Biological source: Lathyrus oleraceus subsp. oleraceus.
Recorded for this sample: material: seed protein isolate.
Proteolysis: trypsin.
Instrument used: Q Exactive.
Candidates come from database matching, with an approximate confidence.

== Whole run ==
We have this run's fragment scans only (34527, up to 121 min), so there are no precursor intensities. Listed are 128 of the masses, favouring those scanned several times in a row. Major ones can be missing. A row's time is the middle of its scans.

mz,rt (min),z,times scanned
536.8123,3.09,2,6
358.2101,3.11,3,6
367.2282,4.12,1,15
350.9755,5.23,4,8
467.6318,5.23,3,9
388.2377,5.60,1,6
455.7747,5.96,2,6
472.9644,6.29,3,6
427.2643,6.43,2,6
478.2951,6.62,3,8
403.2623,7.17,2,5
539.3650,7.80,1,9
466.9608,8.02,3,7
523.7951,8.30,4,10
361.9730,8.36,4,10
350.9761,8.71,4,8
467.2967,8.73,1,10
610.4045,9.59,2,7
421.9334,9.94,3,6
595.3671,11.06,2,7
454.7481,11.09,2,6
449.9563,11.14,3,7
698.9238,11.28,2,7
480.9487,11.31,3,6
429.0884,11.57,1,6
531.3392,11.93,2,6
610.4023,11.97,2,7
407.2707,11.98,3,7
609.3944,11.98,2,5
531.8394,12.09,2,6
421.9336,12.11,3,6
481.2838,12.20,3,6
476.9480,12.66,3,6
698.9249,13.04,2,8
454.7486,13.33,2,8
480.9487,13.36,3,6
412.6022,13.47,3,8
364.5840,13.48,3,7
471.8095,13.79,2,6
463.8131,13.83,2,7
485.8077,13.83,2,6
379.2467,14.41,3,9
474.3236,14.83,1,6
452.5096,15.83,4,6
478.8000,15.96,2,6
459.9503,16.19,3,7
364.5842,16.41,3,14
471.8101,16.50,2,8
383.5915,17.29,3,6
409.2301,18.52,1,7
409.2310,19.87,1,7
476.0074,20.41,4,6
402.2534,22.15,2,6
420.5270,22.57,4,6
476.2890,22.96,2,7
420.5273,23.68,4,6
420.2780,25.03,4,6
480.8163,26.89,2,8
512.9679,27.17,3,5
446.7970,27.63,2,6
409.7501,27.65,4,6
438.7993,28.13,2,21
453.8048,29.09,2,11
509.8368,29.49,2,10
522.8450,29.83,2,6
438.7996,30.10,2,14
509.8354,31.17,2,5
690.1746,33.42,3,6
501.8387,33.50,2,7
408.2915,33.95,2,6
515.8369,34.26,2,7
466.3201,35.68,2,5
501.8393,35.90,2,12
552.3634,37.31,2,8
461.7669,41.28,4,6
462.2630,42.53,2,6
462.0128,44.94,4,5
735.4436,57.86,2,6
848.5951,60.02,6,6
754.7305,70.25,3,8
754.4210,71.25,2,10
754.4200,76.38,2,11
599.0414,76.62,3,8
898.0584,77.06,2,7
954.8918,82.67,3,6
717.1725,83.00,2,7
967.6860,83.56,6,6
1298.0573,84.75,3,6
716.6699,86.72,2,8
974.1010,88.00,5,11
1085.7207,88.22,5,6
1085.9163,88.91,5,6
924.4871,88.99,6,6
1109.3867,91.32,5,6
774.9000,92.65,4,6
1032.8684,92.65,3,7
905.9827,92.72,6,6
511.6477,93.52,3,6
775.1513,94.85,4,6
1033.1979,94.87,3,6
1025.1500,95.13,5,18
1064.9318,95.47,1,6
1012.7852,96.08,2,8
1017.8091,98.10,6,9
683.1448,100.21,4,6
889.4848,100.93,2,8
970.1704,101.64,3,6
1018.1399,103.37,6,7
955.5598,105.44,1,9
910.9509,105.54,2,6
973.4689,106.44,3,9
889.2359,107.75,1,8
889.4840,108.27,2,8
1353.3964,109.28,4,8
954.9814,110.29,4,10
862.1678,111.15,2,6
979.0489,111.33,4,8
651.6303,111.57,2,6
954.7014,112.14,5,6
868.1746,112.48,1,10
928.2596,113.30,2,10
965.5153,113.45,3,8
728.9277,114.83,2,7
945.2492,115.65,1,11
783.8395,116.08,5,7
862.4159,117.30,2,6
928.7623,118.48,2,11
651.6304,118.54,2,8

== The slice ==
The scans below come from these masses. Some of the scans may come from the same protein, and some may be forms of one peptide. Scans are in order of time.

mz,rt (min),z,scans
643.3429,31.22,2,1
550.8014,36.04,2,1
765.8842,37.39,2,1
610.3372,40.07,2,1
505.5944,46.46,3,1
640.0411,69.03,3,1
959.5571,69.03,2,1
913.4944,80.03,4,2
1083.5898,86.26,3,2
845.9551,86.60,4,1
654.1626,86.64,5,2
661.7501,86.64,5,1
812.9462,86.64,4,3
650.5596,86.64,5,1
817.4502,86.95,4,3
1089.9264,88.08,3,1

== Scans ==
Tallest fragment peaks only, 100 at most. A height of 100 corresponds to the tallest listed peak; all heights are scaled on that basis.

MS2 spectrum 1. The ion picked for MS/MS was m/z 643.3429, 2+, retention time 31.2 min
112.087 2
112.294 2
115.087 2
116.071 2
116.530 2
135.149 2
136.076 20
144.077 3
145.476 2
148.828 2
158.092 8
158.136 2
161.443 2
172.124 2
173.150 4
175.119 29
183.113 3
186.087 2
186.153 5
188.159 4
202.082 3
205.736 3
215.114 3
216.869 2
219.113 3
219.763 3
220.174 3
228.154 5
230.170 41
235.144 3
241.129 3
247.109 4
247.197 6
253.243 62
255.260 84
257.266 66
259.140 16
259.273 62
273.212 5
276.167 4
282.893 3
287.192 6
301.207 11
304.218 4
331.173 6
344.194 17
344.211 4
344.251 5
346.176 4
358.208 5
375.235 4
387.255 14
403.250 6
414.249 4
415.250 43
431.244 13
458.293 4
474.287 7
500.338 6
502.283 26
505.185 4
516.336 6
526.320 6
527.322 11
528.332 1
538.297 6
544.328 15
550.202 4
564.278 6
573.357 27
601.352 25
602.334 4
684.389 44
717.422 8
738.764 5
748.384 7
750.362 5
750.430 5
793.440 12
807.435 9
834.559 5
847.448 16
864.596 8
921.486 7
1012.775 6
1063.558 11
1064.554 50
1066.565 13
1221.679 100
Plausible peptides:
1. [TMT6plex]-ANSVM[Oxidation]YVTR: firm
Peak labels:
684.389 → b5-64
415.250 → b2
230.170 → intact tag
175.119 → y1
573.357 → a4
502.283 → b3
601.352 → b4
136.076 → immonium Y
259.140 → y2-17
847.448 → b6-64
387.255 → a2
301.207 → b1
807.435 → y7-64
158.092 → y1-17
748.384 → b5
474.287 → a3
538.297 → y4
273.212 → a1
358.208 → y3-17
375.235 → y3
276.167 → y2
112.087 → immonium R-17

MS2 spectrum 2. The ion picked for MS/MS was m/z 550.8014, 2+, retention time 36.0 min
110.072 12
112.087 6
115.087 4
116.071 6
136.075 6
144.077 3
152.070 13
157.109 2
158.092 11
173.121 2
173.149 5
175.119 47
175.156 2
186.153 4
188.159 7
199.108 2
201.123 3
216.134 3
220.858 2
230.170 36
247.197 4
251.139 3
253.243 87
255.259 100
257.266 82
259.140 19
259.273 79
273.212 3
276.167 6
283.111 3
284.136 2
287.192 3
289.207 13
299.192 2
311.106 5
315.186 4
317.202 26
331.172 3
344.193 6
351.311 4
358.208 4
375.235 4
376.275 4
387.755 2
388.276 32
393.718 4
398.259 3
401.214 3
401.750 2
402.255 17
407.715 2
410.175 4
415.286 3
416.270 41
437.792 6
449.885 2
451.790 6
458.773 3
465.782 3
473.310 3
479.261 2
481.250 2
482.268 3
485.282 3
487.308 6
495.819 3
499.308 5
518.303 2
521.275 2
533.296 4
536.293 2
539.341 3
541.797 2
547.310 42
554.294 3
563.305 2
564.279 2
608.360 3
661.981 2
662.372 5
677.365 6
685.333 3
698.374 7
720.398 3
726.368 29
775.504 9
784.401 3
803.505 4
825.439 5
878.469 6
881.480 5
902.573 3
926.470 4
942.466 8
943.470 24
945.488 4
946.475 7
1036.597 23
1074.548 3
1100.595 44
Relative to scan 1, the neutral mass is about 185.08 Da lighter. The peaks in common include that scan's y1, y2 and y3. Shifted by that mass: scan 1's b3 to 317.202 (b1 here), b4 to 416.270 (b2 here), b5 to 563.305 (b3 here).
Plausible peptides:
1. [TMT6plex]-SVM[Oxidation]YVTR: firm
Peak labels:
175.119 → y1
1100.595 → precursor
416.270 → b2
230.170 → intact tag
388.276 → a2
726.368 → b4
317.202 → b1
259.140 → y2-17
289.207 → a1
158.092 → y1-17
698.374 → a4
112.087 → immonium R-17
276.167 → y2
136.075 → immonium Y
662.372 → b4-64
825.439 → b5
499.308 → b3-64
358.208 → y3-17
410.175 → VM[Oxidation]Y internal
375.235 → y3
784.401 → y6
685.333 → y5
398.259 → b2-18
720.398 → y6-64
541.797 → precursor-18^2+
157.109 → y1-18
521.275 → y4-17
563.305 → b3

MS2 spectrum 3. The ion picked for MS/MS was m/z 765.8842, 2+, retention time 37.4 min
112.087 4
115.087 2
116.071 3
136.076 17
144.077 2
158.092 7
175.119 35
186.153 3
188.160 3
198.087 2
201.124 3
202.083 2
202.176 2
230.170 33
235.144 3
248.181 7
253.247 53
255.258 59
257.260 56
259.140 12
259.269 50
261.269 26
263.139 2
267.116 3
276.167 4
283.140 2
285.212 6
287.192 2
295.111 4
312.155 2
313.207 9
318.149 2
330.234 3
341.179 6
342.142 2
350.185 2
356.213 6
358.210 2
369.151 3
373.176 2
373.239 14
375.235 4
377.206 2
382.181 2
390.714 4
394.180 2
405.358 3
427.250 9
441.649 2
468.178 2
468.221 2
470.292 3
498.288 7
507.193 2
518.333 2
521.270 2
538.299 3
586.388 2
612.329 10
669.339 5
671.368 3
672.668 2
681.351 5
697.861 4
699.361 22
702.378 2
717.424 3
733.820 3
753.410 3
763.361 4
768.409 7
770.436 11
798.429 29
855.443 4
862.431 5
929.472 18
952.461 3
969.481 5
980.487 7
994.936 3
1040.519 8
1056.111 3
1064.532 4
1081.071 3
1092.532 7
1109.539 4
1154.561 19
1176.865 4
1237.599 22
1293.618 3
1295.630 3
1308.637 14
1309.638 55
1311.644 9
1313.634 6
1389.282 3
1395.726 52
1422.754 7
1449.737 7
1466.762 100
Compared with scan 1, this peptide measures about 245.08 Da heavier. Recurring here: that scan's y1, y2, y3 and y4.
Plausible peptides:
1. [TMT6plex]-M[Oxidation]NANSVMYVTR: firm
Peak labels:
175.119 → y1
230.170 → intact tag
798.429 → b6-64
1237.599 → b9-18
699.361 → b5-64
1154.561 → y10
929.472 → b7-64
136.076 → immonium Y
259.140 → y2-17
612.329 → b4-64
427.250 → b2-64
1040.519 → y9
498.288 → b3-64
768.409 → y6
1092.532 → b8-64
158.092 → y1-17
669.339 → y5
862.431 → b6
969.481 → y8
112.087 → immonium R-17
375.235 → y3
763.361 → b5
855.443 → y7
276.167 → y2
952.461 → y8-17
538.299 → y4
521.270 → y4-17
377.206 → b1
358.210 → y3-17

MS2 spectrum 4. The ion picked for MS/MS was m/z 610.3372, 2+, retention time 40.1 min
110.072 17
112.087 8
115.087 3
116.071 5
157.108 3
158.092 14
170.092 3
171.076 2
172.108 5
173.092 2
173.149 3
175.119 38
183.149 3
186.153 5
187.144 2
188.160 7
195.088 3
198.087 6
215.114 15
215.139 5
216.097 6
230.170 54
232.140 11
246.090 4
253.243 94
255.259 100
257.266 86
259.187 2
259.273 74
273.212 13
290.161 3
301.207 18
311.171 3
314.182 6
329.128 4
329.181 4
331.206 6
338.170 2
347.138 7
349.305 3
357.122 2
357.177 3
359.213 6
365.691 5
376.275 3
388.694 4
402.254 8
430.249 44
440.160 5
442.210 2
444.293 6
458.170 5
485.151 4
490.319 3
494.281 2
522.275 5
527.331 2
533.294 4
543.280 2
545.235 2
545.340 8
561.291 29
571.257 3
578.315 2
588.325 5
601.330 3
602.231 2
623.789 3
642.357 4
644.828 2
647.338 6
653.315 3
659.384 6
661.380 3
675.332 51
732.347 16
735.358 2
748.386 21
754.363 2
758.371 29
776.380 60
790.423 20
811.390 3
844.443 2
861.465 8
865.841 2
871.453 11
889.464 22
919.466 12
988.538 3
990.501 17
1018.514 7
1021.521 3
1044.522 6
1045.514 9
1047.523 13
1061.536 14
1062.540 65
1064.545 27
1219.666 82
Plausible peptides:
1. [TMT6plex]-AEMNTLVGR: firm
Peak labels:
1219.666 → precursor
776.380 → b5
230.170 → intact tag
675.332 → b4
430.249 → b2
175.119 → y1
758.371 → b5-18
561.291 → b3
889.464 → b6
748.386 → a5
790.423 → y7
301.207 → b1
215.114 → y2-17
158.092 → y1-17
273.212 → a1
919.466 → y8
232.140 → y2
871.453 → b6-18
402.254 → a2
112.087 → immonium R-17
861.465 → a6
545.340 → y5
347.138 → MNT internal
314.182 → y3-17
331.206 → y3
647.338 → a4
659.384 → y6
444.293 → y4
329.181 → NTL internal
642.357 → y6-17
329.128 → MNT-18 internal
533.294 → a3
157.108 → y1-18
311.171 → NTL-18 internal
601.330 → precursor-18^2+
988.538 → b7
527.331 → y5-18
543.280 → b3-18

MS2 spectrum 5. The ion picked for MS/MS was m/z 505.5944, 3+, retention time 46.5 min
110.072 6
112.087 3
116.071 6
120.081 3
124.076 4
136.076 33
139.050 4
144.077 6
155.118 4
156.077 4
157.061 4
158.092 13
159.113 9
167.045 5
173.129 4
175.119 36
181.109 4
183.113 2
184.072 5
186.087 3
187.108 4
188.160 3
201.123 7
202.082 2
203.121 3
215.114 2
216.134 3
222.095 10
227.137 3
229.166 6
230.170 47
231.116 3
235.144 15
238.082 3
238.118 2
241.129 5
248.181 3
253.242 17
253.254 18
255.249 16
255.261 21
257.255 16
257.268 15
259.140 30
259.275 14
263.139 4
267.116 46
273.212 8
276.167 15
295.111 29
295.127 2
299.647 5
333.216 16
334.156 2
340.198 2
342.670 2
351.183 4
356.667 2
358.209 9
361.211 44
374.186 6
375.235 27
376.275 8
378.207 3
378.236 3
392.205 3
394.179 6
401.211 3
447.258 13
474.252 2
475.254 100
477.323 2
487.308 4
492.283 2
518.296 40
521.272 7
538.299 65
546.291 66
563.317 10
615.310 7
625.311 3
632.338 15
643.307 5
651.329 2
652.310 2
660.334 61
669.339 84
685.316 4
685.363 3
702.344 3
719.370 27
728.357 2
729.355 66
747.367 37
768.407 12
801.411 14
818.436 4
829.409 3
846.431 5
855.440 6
Against scan 3, this peptide measures about 15.99 Da lighter. Recurring here: scan 3's y1, y2, y3, y4, y5, y6 and y7. Moved by the same mass: scan 3's b1 to 361.211, b5 to 747.367, b6 to 846.431.
Plausible peptides:
1. [TMT6plex]-MNANSVMYVTR: firm
Peak labels:
475.254 → b2
669.339 → y5
729.355 → b5-18
546.291 → b3
538.299 → y4
660.334 → b4
230.170 → intact tag
267.116 → MY-28 internal
361.211 → b1
518.296 → a3
747.367 → b5
175.119 → y1
136.076 → immonium Y
259.140 → y2-17
295.111 → MY internal
375.235 → y3
719.370 → a5
333.216 → a1
276.167 → y2
235.144 → YV-28 internal
632.338 → a4
447.258 → a2
158.092 → y1-17
768.407 → y6
358.209 → y3-17
159.113 → SV-28 internal
521.272 → y4-17
201.123 → VT internal
394.179 → VMY internal
855.440 → y7
184.072 → NS-18 internal
846.431 → b6
643.307 → b4-17
263.139 → YV internal
173.129 → VT-28 internal
818.436 → a6
187.108 → SV internal
112.087 → immonium R-17
203.121 → VM-28 internal
829.409 → b6-17
231.116 → VM internal
186.087 → NA internal
202.082 → NS internal
652.310 → y5-17
651.329 → y5-18
183.113 → VT-18 internal

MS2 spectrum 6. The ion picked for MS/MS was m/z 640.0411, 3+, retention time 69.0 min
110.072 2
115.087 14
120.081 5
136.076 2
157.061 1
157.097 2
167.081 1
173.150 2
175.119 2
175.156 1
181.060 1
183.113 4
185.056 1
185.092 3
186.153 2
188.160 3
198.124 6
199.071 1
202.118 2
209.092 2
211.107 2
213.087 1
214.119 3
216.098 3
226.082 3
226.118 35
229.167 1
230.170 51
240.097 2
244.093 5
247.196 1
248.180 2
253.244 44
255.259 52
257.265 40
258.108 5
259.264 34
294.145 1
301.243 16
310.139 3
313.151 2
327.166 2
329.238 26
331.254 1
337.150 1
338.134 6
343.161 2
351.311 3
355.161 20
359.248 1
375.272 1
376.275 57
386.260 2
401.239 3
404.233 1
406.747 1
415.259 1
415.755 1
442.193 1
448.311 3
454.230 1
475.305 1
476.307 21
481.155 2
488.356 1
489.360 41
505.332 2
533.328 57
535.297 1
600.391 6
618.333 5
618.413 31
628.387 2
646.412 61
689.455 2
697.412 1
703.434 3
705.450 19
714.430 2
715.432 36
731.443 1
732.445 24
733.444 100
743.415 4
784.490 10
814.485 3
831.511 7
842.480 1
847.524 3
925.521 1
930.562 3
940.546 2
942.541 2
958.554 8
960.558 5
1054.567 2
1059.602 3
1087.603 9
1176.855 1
Plausible peptides:
1. [TMT6plex]-VFGLSPQEVNELK[TMT6plex]: firm
Peak labels:
733.444 → b5
646.412 → b4
533.328 → b3
376.275 → y1
230.170 → intact tag
489.360 → y2
715.432 → b5-18
226.118 → PQ internal
329.238 → b1
732.445 → y4
476.307 → b2
355.161 → PQE internal
705.450 → a5
301.243 → a1
1087.603 → b8
958.554 → b7
831.511 → y5
198.124 → PQ-28 internal
600.391 → y3-18
960.558 → y6
244.093 → NE internal
258.108 → QE internal
120.081 → immonium F
814.485 → y5-17
226.082 → NE-18 internal
448.311 → a2
185.092 → SP internal
1059.602 → a8
930.562 → a7
216.098 → NE-28 internal
214.119 → VN internal
942.541 → y6-18
313.151 → SPQ internal
940.546 → b7-18
714.430 → y4-18
505.332 → a3
157.097 → SP-28 internal
240.097 → QE-18 internal
343.161 → EVN internal
442.193 → SPQE internal
167.081 → SP-18 internal
454.230 → PQEV internal
337.150 → PQE-18 internal
359.248 → y1-17

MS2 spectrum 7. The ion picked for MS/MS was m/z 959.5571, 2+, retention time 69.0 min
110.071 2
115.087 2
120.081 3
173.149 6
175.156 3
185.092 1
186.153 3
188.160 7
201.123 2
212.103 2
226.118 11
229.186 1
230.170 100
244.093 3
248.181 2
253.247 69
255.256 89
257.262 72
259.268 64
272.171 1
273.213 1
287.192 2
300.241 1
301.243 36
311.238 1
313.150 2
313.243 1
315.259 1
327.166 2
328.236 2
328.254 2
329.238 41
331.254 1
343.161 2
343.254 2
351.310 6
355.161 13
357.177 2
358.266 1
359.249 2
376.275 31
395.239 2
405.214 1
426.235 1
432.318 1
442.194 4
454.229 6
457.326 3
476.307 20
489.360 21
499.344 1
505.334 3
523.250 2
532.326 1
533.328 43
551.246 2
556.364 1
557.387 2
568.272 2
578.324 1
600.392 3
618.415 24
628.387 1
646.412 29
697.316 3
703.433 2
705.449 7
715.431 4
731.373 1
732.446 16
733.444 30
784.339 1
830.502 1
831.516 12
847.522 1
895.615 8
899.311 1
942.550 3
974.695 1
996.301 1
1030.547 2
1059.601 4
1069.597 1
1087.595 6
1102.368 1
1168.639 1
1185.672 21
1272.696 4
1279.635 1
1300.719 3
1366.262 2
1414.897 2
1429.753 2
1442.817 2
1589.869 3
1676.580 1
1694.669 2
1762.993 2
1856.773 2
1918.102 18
Same neutral mass as scan 6, in a different charge state and at about the same time. Shared peaks include that scan's b3, b4, b5, b8, y1, y2, y4 and y5.
Plausible peptides:
1. [TMT6plex]-VFGLSPQEVNELK[TMT6plex]: firm
Peak labels:
230.170 → intact tag
533.328 → b3
329.238 → b1
301.243 → a1
376.275 → y1
733.444 → b5
646.412 → b4
618.415 → a4
1185.672 → y8
489.360 → y2
476.307 → b2
1918.102 → precursor
732.446 → y4
355.161 → PQE internal
831.516 → y5
705.449 → a5
454.229 → PQEV internal
1087.595 → b8
1272.696 → y9
715.431 → b5-18
442.194 → SPQE internal
1059.601 → a8
600.392 → y3-18
120.081 → immonium F
1589.869 → y12
505.334 → a3
697.316 → PQEVNE internal
942.550 → y6-18
1300.719 → b10
357.177 → QEV internal
568.272 → PQEVN internal
1442.817 → y11
343.161 → EVN internal
1429.753 → b11
313.150 → SPQ internal
359.249 → y1-17
1069.597 → b8-18
830.502 → b6
405.214 → FGLS internal
358.266 → y1-18
426.235 → LSPQ internal

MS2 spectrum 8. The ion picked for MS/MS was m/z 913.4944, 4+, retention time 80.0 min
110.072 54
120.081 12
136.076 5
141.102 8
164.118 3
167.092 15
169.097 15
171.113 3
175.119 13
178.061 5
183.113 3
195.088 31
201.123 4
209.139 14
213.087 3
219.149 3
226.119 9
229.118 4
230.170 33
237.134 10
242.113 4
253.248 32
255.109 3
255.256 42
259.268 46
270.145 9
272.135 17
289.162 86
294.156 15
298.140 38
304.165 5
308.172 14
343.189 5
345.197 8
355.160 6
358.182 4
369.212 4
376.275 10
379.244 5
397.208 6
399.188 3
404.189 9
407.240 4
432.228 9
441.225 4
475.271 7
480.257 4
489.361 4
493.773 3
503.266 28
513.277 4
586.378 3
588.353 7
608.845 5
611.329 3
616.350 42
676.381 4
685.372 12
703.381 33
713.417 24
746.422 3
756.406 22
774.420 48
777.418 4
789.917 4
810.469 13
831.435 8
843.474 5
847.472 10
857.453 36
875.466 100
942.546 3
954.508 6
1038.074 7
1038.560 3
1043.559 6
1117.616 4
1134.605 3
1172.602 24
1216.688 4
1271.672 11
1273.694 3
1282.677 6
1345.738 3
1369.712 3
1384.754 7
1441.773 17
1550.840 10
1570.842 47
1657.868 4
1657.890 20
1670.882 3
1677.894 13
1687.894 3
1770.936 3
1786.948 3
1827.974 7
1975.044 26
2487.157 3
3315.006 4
Plausible peptides:
1. [TMT6plex]-DSAISATPAEVLGHVFGLSPQEVNELK[TMT6plex]NNR: firm
Peak labels:
875.466 → b7
289.162 → y2
110.072 → immonium H
774.420 → b6
616.350 → b4
298.140 → PAE internal
857.453 → b7-18
230.170 → intact tag
703.381 → b5
195.088 → GH internal
503.266 → b3
1172.602 → b10
756.406 → y18^3+
1441.773 → b13
272.135 → y2-17
167.092 → GH-28 internal
169.097 → PA internal
294.156 → GHV internal
209.139 → HV-28 internal
308.172 → LGH internal
175.119 → y1
1677.894 → b15
685.372 → b5-18
120.081 → immonium F
1271.672 → b11
237.134 → HV internal
847.472 → a7
432.228 → b2
226.119 → PQ internal
270.145 → ATP internal
345.197 → b1
141.102 → PA-28 internal
1384.754 → b12
588.353 → a4
475.271 → a3
355.160 → PQE internal
397.208 → PAEV internal
954.508 → b8-18
1043.559 → b9
304.165 → VFG internal
407.240 → VLGH internal
229.118 → EV internal
201.123 → IS internal
789.917 → b14^2+
441.225 → GHVF internal
746.422 → a6
183.113 → IS-18 internal
399.188 → TPAE internal
171.113 → LG internal

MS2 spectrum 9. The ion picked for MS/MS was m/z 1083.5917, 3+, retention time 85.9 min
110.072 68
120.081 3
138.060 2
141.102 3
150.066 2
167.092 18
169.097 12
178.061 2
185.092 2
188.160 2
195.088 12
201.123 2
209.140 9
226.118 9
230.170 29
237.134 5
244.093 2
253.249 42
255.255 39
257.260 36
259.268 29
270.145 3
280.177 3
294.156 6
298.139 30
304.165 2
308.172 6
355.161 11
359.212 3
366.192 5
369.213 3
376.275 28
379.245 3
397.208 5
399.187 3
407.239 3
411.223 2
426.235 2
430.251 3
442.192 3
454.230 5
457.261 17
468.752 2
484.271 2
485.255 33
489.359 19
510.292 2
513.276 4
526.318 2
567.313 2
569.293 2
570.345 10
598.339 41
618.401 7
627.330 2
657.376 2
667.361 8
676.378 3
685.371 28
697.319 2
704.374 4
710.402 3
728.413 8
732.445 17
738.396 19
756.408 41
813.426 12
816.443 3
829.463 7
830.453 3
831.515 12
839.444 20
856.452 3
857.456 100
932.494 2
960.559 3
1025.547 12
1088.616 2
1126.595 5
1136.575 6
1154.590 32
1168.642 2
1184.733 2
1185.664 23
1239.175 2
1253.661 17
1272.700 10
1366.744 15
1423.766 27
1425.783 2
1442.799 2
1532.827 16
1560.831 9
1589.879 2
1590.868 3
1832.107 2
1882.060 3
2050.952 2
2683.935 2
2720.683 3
Against scan 6, the neutral mass is about 1330.65 Da heavier. Recurring here: scan 6's y1, y2, y4, y5 and y6.
Plausible peptides:
1. [TMT6plex]-D[Dehydrated]SAISATPAEVLGHVFGLSPQEVNELK[TMT6plex]: tentative
2. [TMT6plex]-DS[Dehydrated]AISATPAEVLGHVFGLSPQEVNELK[TMT6plex]: tentative
The peaks do not settle the modification site.
Peak labels, taking the likeliest candidate:
857.456 → b7
110.072 → immonium H
756.408 → b6
598.339 → b4
485.255 → b3
1154.590 → b10
298.139 → PAE internal
230.170 → intact tag
376.275 → y1
685.371 → b5
1423.766 → b13
1185.664 → y8
839.444 → b7-18
738.396 → b6-18
489.359 → y2
167.092 → GH-28 internal
457.261 → a3
1253.661 → b11
732.445 → y4
1532.827 → a14
1366.744 → b12
169.097 → PA internal
831.515 → y5
1025.547 → b9
195.088 → GH internal
355.161 → PQE internal
570.345 → a4
1272.700 → y9
1560.831 → b14
209.140 → HV-28 internal
226.118 → PQ internal
728.413 → a6
667.361 → b5-18
829.463 → a7
618.401 → y3
294.156 → GHV internal
1136.575 → b10-18
308.172 → LGH internal
237.134 → HV internal
454.230 → PQEV internal
1126.595 → a10
397.208 → PAEV internal
830.453 → b15^2+
120.081 → immonium F
442.192 → SPQE internal
141.102 → PA-28 internal
399.187 → TPAE internal
270.145 → ATP internal
407.239 → VLGH internal
960.559 → y6
657.376 → a5
1589.879 → y12
1442.799 → y11
510.292 → PAEVL internal
1425.783 → y11-17
932.494 → b17^2+
1168.642 → y8-17
697.319 → PQEVNE internal
567.313 → PAEVLG internal
426.235 → LSPQ internal
201.123 → IS internal
304.165 → VFG internal
185.092 → SP internal
1088.616 → y7
244.093 → NE internal

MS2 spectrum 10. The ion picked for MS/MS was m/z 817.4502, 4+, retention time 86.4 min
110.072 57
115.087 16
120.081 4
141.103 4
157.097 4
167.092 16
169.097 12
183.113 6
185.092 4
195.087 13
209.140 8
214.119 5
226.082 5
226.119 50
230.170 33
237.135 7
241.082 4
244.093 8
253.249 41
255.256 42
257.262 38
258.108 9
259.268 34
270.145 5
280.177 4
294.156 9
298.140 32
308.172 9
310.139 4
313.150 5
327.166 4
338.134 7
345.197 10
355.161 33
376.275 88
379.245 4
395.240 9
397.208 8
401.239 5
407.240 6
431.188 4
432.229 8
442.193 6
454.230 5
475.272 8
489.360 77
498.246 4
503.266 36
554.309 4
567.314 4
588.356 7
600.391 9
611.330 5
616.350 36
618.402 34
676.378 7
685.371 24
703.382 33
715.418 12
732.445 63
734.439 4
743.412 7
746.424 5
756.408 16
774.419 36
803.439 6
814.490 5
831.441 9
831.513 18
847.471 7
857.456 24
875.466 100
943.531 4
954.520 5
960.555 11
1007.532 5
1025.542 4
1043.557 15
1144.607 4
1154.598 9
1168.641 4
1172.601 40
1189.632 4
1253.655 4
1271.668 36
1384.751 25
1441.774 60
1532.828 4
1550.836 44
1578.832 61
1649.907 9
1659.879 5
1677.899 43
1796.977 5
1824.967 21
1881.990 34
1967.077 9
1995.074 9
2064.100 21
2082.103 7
Against scan 8, the neutral mass is about 384.18 Da lighter. The peaks in common include scan 8's b6, b7, b9, b10, b11, b12, b13 and b15.
Plausible peptides:
1. [TMT6plex]-DSAISATPAEVLGHVFGLSPQEVNELK[TMT6plex]: firm
Peak labels:
875.466 → b7
376.275 → y1
489.360 → y2
732.445 → y4
1578.832 → b14
1441.774 → b13
110.072 → immonium H
226.119 → PQ internal
1550.836 → a14
1677.899 → b15
1172.601 → b10
616.350 → b4
503.266 → b3
1271.668 → b11
774.419 → b6
1881.990 → b17
618.402 → y3
230.170 → intact tag
703.382 → b5
355.161 → PQE internal
298.140 → PAE internal
1384.751 → b12
857.456 → b7-18
685.371 → b5-18
1824.967 → b16
2064.100 → b19-18
831.513 → y5
167.092 → GH-28 internal
756.408 → b6-18
1043.557 → b9
195.087 → GH internal
169.097 → PA internal
715.418 → y4-17
960.555 → y6
345.197 → b1
600.391 → y3-18
1967.077 → a18
258.108 → QE internal
1995.074 → b18
1649.907 → a15
294.156 → GHV internal
308.172 → LGH internal
1154.598 → b10-18
475.272 → a3
209.140 → HV-28 internal
397.208 → PAEV internal
432.229 → b2
244.093 → NE internal
2082.103 → b19
237.135 → HV internal
847.471 → a7
588.356 → a4
442.193 → SPQE internal
407.240 → VLGH internal
313.150 → SPQ internal
454.230 → PQEV internal
226.082 → NE-18 internal
214.119 → VN internal
1659.879 → b15-18
1796.977 → a16
746.424 → a6
270.145 → ATP internal
814.490 → y5-17
1168.641 → y8-17
1025.542 → b9-18
1144.607 → a10
141.103 → PA-28 internal
943.531 → y6-17
157.097 → SP-28 internal
1253.655 → b11-18
120.081 → immonium F
185.092 → SP internal
567.314 → PAEVLG internal

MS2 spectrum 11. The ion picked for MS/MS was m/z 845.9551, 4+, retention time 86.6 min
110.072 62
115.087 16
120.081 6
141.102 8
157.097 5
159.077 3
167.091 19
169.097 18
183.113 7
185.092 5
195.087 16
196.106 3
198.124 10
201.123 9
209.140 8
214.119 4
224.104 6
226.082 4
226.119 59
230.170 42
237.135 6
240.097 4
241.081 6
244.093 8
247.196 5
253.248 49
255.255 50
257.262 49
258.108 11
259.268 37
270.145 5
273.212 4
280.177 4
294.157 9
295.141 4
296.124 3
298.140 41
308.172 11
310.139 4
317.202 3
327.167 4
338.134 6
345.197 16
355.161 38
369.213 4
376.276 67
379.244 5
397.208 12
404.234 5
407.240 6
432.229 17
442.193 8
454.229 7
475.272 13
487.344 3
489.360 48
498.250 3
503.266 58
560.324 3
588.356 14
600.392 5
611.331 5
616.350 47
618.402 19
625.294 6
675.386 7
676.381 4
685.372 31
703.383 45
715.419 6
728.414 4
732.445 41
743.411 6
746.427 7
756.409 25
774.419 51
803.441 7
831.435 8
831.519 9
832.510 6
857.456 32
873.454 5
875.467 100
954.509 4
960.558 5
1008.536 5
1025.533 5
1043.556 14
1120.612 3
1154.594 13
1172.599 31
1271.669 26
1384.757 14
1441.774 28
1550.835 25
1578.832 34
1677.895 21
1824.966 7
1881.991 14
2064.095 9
Relative to scan 10, this peptide measures about 114.02 Da heavier. The peaks in common include that scan's b10, b11, b12, b13, b14, b15, b16 and b17.
Plausible peptides:
1. [TMT6plex]-DSAISATPAEVLGHVFGLSPQEVNELK[TMT6plex]N: firm
Peak labels:
875.467 → b7
110.072 → immonium H
226.119 → PQ internal
503.266 → b3
774.419 → b6
616.350 → b4
703.383 → b5
230.170 → intact tag
732.445 → y4
298.140 → PAE internal
355.161 → PQE internal
1578.832 → b14
857.456 → b7-18
1172.599 → b10
685.372 → b5-18
1441.774 → b13
1271.669 → b11
1550.835 → a14
756.409 → b6-18
1677.895 → b15
167.091 → GH-28 internal
169.097 → PA internal
432.229 → b2
345.197 → b1
195.087 → GH internal
1043.556 → b9
1881.991 → b17
1384.757 → b12
588.356 → a4
475.272 → a3
1154.594 → b10-18
397.208 → PAEV internal
258.108 → QE internal
308.172 → LGH internal
198.124 → PQ-28 internal
2064.095 → b19-18
294.157 → GHV internal
201.123 → IS internal
209.140 → HV-28 internal
141.102 → PA-28 internal
244.093 → NE internal
442.193 → SPQE internal
454.229 → PQEV internal
1824.966 → b16
675.386 → a5
183.113 → IS-18 internal
746.427 → a6
120.081 → immonium F
237.135 → HV internal
407.240 → VLGH internal
715.419 → y4-17
600.392 → ELK[TMT6plex] internal
270.145 → ATP internal
404.234 → a2
157.097 → SP-28 internal
185.092 → SP internal
240.097 → QE-18 internal
954.509 → b8-18
214.119 → VN internal
226.082 → NE-18 internal
159.077 → SA internal
317.202 → a1

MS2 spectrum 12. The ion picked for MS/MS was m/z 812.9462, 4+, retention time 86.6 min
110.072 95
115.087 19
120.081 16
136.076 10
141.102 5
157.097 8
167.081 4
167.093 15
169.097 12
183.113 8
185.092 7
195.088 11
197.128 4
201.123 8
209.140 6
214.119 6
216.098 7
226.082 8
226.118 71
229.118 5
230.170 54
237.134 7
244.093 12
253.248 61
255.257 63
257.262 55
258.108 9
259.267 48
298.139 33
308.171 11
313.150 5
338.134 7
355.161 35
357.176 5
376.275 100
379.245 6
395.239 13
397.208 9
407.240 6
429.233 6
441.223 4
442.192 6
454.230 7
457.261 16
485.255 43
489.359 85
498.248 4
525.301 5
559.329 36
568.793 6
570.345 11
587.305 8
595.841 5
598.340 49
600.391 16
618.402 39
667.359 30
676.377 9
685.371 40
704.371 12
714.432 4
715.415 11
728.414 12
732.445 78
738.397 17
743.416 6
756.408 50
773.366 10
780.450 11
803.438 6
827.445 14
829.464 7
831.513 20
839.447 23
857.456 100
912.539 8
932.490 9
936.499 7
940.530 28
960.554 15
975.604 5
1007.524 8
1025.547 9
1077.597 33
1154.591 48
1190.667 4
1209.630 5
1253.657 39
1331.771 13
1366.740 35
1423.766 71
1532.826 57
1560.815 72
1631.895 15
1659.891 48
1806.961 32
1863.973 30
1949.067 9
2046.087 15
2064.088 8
Compared with scan 10, the neutral mass is about 18.02 Da lighter. Recurring here: scan 10's y1, y2, y3, y4, y5 and y6. Moved by the same mass: scan 10's b3 to 485.255, b4 to 598.340, b5 to 685.371, b6 to 756.408, b7 to 857.456.
Plausible peptides:
1. [TMT6plex]-D[Dehydrated]SAISATPAEVLGHVFGLSPQEVNELK[TMT6plex]: tentative
2. [TMT6plex]-DS[Dehydrated]AISATPAEVLGHVFGLSPQEVNELK[TMT6plex]: tentative
The peaks do not settle the modification site.
Peak labels, taking the likeliest candidate:
376.275 → y1
857.456 → b7
110.072 → immonium H
489.359 → y2
732.445 → y4
1560.815 → b14
226.118 → PQ internal
1423.766 → b13
1532.826 → a14
230.170 → intact tag
756.408 → b6
598.340 → b4
1659.891 → b15
1154.591 → b10
485.255 → b3
685.371 → b5
618.402 → y3
1253.657 → b11
1366.740 → b12
355.161 → PQE internal
298.139 → PAE internal
1806.961 → b16
1863.973 → b17
667.359 → b5-18
839.447 → b7-18
831.513 → y5
738.397 → b6-18
120.081 → immonium F
600.391 → y3-18
457.261 → a3
2046.087 → b19-18
1631.895 → a15
960.554 → y6
167.093 → GH-28 internal
244.093 → NE internal
169.097 → PA internal
728.414 → a6
570.345 → a4
715.415 → y4-17
195.088 → GH internal
308.171 → LGH internal
258.108 → QE internal
932.490 → b17^2+
1025.547 → b9
397.208 → PAEV internal
157.097 → SP-28 internal
2064.088 → b19
201.123 → IS internal
226.082 → NE-18 internal
183.113 → IS-18 internal
936.499 → b8-18
185.092 → SP internal
829.464 → a7
237.134 → HV internal
454.230 → PQEV internal
216.098 → NE-28 internal
407.240 → VLGH internal
214.119 → VN internal
209.140 → HV-28 internal
442.192 → SPQE internal
141.102 → PA-28 internal
313.150 → SPQ internal
229.118 → EV internal
357.176 → QEV internal
1209.630 → b22^2+
714.432 → y4-18
167.081 → SP-18 internal
441.223 → GHVF internal

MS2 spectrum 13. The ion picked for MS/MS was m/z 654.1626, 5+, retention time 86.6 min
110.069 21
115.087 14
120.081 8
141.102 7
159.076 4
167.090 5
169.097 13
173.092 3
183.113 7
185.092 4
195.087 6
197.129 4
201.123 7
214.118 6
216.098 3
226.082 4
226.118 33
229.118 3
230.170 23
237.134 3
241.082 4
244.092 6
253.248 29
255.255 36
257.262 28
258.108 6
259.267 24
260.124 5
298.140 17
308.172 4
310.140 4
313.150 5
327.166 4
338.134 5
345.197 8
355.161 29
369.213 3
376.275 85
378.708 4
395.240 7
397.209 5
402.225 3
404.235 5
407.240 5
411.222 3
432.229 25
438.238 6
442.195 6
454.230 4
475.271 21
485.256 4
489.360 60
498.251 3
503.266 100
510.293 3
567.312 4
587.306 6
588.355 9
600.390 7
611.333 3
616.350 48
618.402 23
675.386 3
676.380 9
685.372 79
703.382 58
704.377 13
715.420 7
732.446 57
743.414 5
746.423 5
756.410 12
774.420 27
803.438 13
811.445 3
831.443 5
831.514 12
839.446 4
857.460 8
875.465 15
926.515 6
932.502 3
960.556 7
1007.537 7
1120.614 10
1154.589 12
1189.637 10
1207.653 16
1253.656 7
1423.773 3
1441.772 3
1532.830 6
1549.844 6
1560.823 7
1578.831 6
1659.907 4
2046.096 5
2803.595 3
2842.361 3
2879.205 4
Same neutral mass as scan 10, in a different charge state and at about the same time. The peaks in common include that scan's b13, b14, y1, y2, y3, y4, y5 and y6.
Plausible peptides:
1. [TMT6plex]-DSAISATPAEVLGHVFGLSPQEVNELK[TMT6plex]: firm
Peak labels:
503.266 → b3
376.275 → y1
685.372 → b5-18
489.360 → y2
703.382 → b5
732.446 → y4
616.350 → b4
226.118 → PQ internal
355.161 → PQE internal
774.420 → b6
432.229 → b2
230.170 → intact tag
618.402 → y3
110.069 → immonium H
475.271 → a3
298.140 → PAE internal
875.465 → b7
169.097 → PA internal
1154.589 → b10-18
756.410 → b6-18
831.514 → y5
588.355 → a4
120.081 → immonium F
345.197 → b1
857.460 → b7-18
1253.656 → b11-18
1560.823 → b14-18
960.556 → y6
141.102 → PA-28 internal
715.420 → y4-17
183.113 → IS-18 internal
201.123 → IS internal
600.390 → y3-18
1578.831 → b14
195.087 → GH internal
214.118 → VN internal
258.108 → QE internal
244.092 → NE internal
442.195 → SPQE internal
407.240 → VLGH internal
397.209 → PAEV internal
313.150 → SPQ internal
404.235 → a2
746.423 → a6
260.124 → SAT internal
485.256 → b3-18
226.082 → NE-18 internal
308.172 → LGH internal
159.076 → SA internal
839.446 → b15^2+
185.092 → SP internal
454.230 → PQEV internal
567.312 → PAEVLG internal
216.098 → NE-28 internal
173.092 → AT internal
932.502 → b17-18^2+
510.293 → PAEVL internal
675.386 → a5
1423.773 → b13-18
229.118 → EV internal
237.134 → HV internal
1441.772 → b13

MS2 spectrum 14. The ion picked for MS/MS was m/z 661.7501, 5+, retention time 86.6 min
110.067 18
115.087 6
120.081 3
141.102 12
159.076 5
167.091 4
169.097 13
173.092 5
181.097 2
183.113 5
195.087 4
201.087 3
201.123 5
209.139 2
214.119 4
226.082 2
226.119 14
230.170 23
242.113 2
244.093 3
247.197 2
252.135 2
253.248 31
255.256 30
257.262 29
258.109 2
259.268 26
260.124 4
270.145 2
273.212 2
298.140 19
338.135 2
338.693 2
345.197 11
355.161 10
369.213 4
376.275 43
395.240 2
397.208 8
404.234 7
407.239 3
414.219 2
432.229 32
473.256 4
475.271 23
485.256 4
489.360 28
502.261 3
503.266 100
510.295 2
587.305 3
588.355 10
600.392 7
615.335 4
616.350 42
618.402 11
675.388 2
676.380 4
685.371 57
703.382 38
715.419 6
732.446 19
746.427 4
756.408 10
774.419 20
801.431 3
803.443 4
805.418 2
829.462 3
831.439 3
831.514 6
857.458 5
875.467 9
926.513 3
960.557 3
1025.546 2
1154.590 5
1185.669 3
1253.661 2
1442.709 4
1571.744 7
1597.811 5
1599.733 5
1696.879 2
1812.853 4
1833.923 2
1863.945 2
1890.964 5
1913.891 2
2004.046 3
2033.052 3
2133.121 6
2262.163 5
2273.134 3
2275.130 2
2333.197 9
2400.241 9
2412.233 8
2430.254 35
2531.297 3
Plausible peptides: unknown

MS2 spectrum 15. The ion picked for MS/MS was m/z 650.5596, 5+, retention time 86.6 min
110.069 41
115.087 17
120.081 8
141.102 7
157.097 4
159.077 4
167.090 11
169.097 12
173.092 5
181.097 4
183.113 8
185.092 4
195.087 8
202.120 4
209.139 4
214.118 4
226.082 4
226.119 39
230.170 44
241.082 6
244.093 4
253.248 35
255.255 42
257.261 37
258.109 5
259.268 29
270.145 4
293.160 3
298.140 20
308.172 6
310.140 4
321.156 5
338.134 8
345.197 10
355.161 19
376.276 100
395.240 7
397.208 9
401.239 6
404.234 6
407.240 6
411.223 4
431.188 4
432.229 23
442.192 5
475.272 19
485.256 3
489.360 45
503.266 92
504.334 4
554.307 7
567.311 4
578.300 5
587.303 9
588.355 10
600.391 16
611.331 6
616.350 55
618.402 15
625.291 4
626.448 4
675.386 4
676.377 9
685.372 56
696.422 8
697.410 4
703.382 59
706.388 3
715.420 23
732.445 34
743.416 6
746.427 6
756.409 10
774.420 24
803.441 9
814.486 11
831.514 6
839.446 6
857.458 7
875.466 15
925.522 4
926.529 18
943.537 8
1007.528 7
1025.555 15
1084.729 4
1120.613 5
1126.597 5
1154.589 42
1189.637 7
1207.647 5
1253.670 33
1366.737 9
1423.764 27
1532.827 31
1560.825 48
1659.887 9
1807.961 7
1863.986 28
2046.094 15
Plausible peptides: no peptide assigned

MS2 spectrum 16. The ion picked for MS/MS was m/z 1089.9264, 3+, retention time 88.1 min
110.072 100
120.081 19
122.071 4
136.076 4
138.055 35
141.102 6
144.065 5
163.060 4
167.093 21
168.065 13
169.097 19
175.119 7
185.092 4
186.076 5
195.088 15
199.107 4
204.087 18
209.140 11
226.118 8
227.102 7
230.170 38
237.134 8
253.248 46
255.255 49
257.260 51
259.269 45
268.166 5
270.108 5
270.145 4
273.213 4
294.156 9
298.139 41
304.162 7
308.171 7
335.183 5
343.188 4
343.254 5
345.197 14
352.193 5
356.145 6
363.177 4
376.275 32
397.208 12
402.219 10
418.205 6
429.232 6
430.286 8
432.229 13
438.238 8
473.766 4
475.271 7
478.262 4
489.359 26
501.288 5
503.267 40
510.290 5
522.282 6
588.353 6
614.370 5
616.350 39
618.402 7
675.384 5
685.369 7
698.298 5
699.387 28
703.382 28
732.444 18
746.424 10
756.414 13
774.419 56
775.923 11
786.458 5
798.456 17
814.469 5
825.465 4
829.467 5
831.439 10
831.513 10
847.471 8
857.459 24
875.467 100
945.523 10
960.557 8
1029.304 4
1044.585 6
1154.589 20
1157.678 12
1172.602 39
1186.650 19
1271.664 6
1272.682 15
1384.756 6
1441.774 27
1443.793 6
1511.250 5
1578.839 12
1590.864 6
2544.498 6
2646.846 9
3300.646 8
Against scan 13, this peptide measures about 0.98 Da heavier. The peaks in common include scan 13's b13, b14, y1, y2, y3, y4, y5 and y6.
Plausible peptides:
1. [TMT6plex]-DSAISATPAEVLGHVFGLSPQ[Deamidated]EVNELK[TMT6plex]: good
Peak labels:
110.072 → immonium H
875.467 → b7
774.419 → b6
298.139 → PAE internal
503.267 → b3
1172.602 → b10
616.350 → b4
230.170 → intact tag
376.275 → y1
703.382 → b5
1441.774 → b13
489.359 → y2
857.459 → b7-18
167.093 → GH-28 internal
169.097 → PA internal
120.081 → immonium F
1186.650 → y8
732.444 → y4
195.088 → GH internal
345.197 → b1
432.229 → b2
756.414 → b6-18
397.208 → PAEV internal
1578.839 → b14
209.140 → HV-28 internal
831.513 → y5
746.424 → a6
294.156 → GHV internal
847.471 → a7
237.134 → HV internal
960.557 → y6
475.271 → a3
685.369 → b5-18
308.171 → LGH internal
227.102 → PQ[Deamidated] internal
618.402 → y3
141.102 → PA-28 internal
1443.793 → y11
1590.864 → y12
1384.756 → b12
356.145 → PQ[Deamidated]E internal
1271.664 → b11
588.353 → a4
675.384 → a5
510.290 → PAEVL internal
698.298 → PQ[Deamidated]EVNE internal
199.107 → TP internal
185.092 → SP internal
270.145 → ATP internal

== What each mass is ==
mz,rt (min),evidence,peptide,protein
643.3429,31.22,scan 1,[TMT6plex]-ANSVM[Oxidation]YVTR,Cupin type-1 domain-containing protein (A0A9D4XTC5)
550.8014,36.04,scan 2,[TMT6plex]-SVM[Oxidation]YVTR,Cupin type-1 domain-containing protein (A0A9D4XTC5)
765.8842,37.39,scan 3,[TMT6plex]-M[Oxidation]NANSVMYVTR,Cupin type-1 domain-containing protein (A0A9D4XTC5)
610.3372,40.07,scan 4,[TMT6plex]-AEMNTLVGR,Cupin type-1 domain-containing protein (A0A9D4XTC5)
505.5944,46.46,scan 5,[TMT6plex]-MNANSVMYVTR,Cupin type-1 domain-containing protein (A0A9D4XTC5)
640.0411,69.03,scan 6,[TMT6plex]-VFGLSPQEVNELK[TMT6plex],Cupin type-1 domain-containing protein (A0A9D4XTC5)
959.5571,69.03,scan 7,[TMT6plex]-VFGLSPQEVNELK[TMT6plex],Cupin type-1 domain-containing protein (A0A9D4XTC5)
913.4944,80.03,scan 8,[TMT6plex]-DSAISATPAEVLGHVFGLSPQEVNELK[TMT6plex]NNR,Cupin type-1 domain-containing protein (A0A9D4XTC5)
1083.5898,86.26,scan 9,[TMT6plex]-D[Dehydrated]SAISATPAEVLGHVFGLSPQEVNELK[TMT6plex] (site uncertain),Cupin type-1 domain-containing protein (A0A9D4XTC5)
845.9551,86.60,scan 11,[TMT6plex]-DSAISATPAEVLGHVFGLSPQEVNELK[TMT6plex]N,Cupin type-1 domain-containing protein (A0A9D4XTC5)
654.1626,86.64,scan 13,[TMT6plex]-DSAISATPAEVLGHVFGLSPQEVNELK[TMT6plex],Cupin type-1 domain-containing protein (A0A9D4XTC5)
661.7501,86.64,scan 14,unassigned,-
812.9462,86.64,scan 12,[TMT6plex]-D[Dehydrated]SAISATPAEVLGHVFGLSPQEVNELK[TMT6plex] (site uncertain),Cupin type-1 domain-containing protein (A0A9D4XTC5)
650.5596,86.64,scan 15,unassigned,-
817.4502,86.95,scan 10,[TMT6plex]-DSAISATPAEVLGHVFGLSPQEVNELK[TMT6plex],Cupin type-1 domain-containing protein (A0A9D4XTC5)
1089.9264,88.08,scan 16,[TMT6plex]-DSAISATPAEVLGHVFGLSPQ[Deamidated]EVNELK[TMT6plex],Cupin type-1 domain-containing protein (A0A9D4XTC5)

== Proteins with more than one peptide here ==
- Scans 1, 2, 3, 4, 5, 6, 7, 8, 9, 10, 11, 12, 13 and 16: 8 peptides of Cupin type-1 domain-containing protein (KIW84_032049, A0A9D4XTC5). These scans cover residues 444-454 and 508-546 of its 566 residues.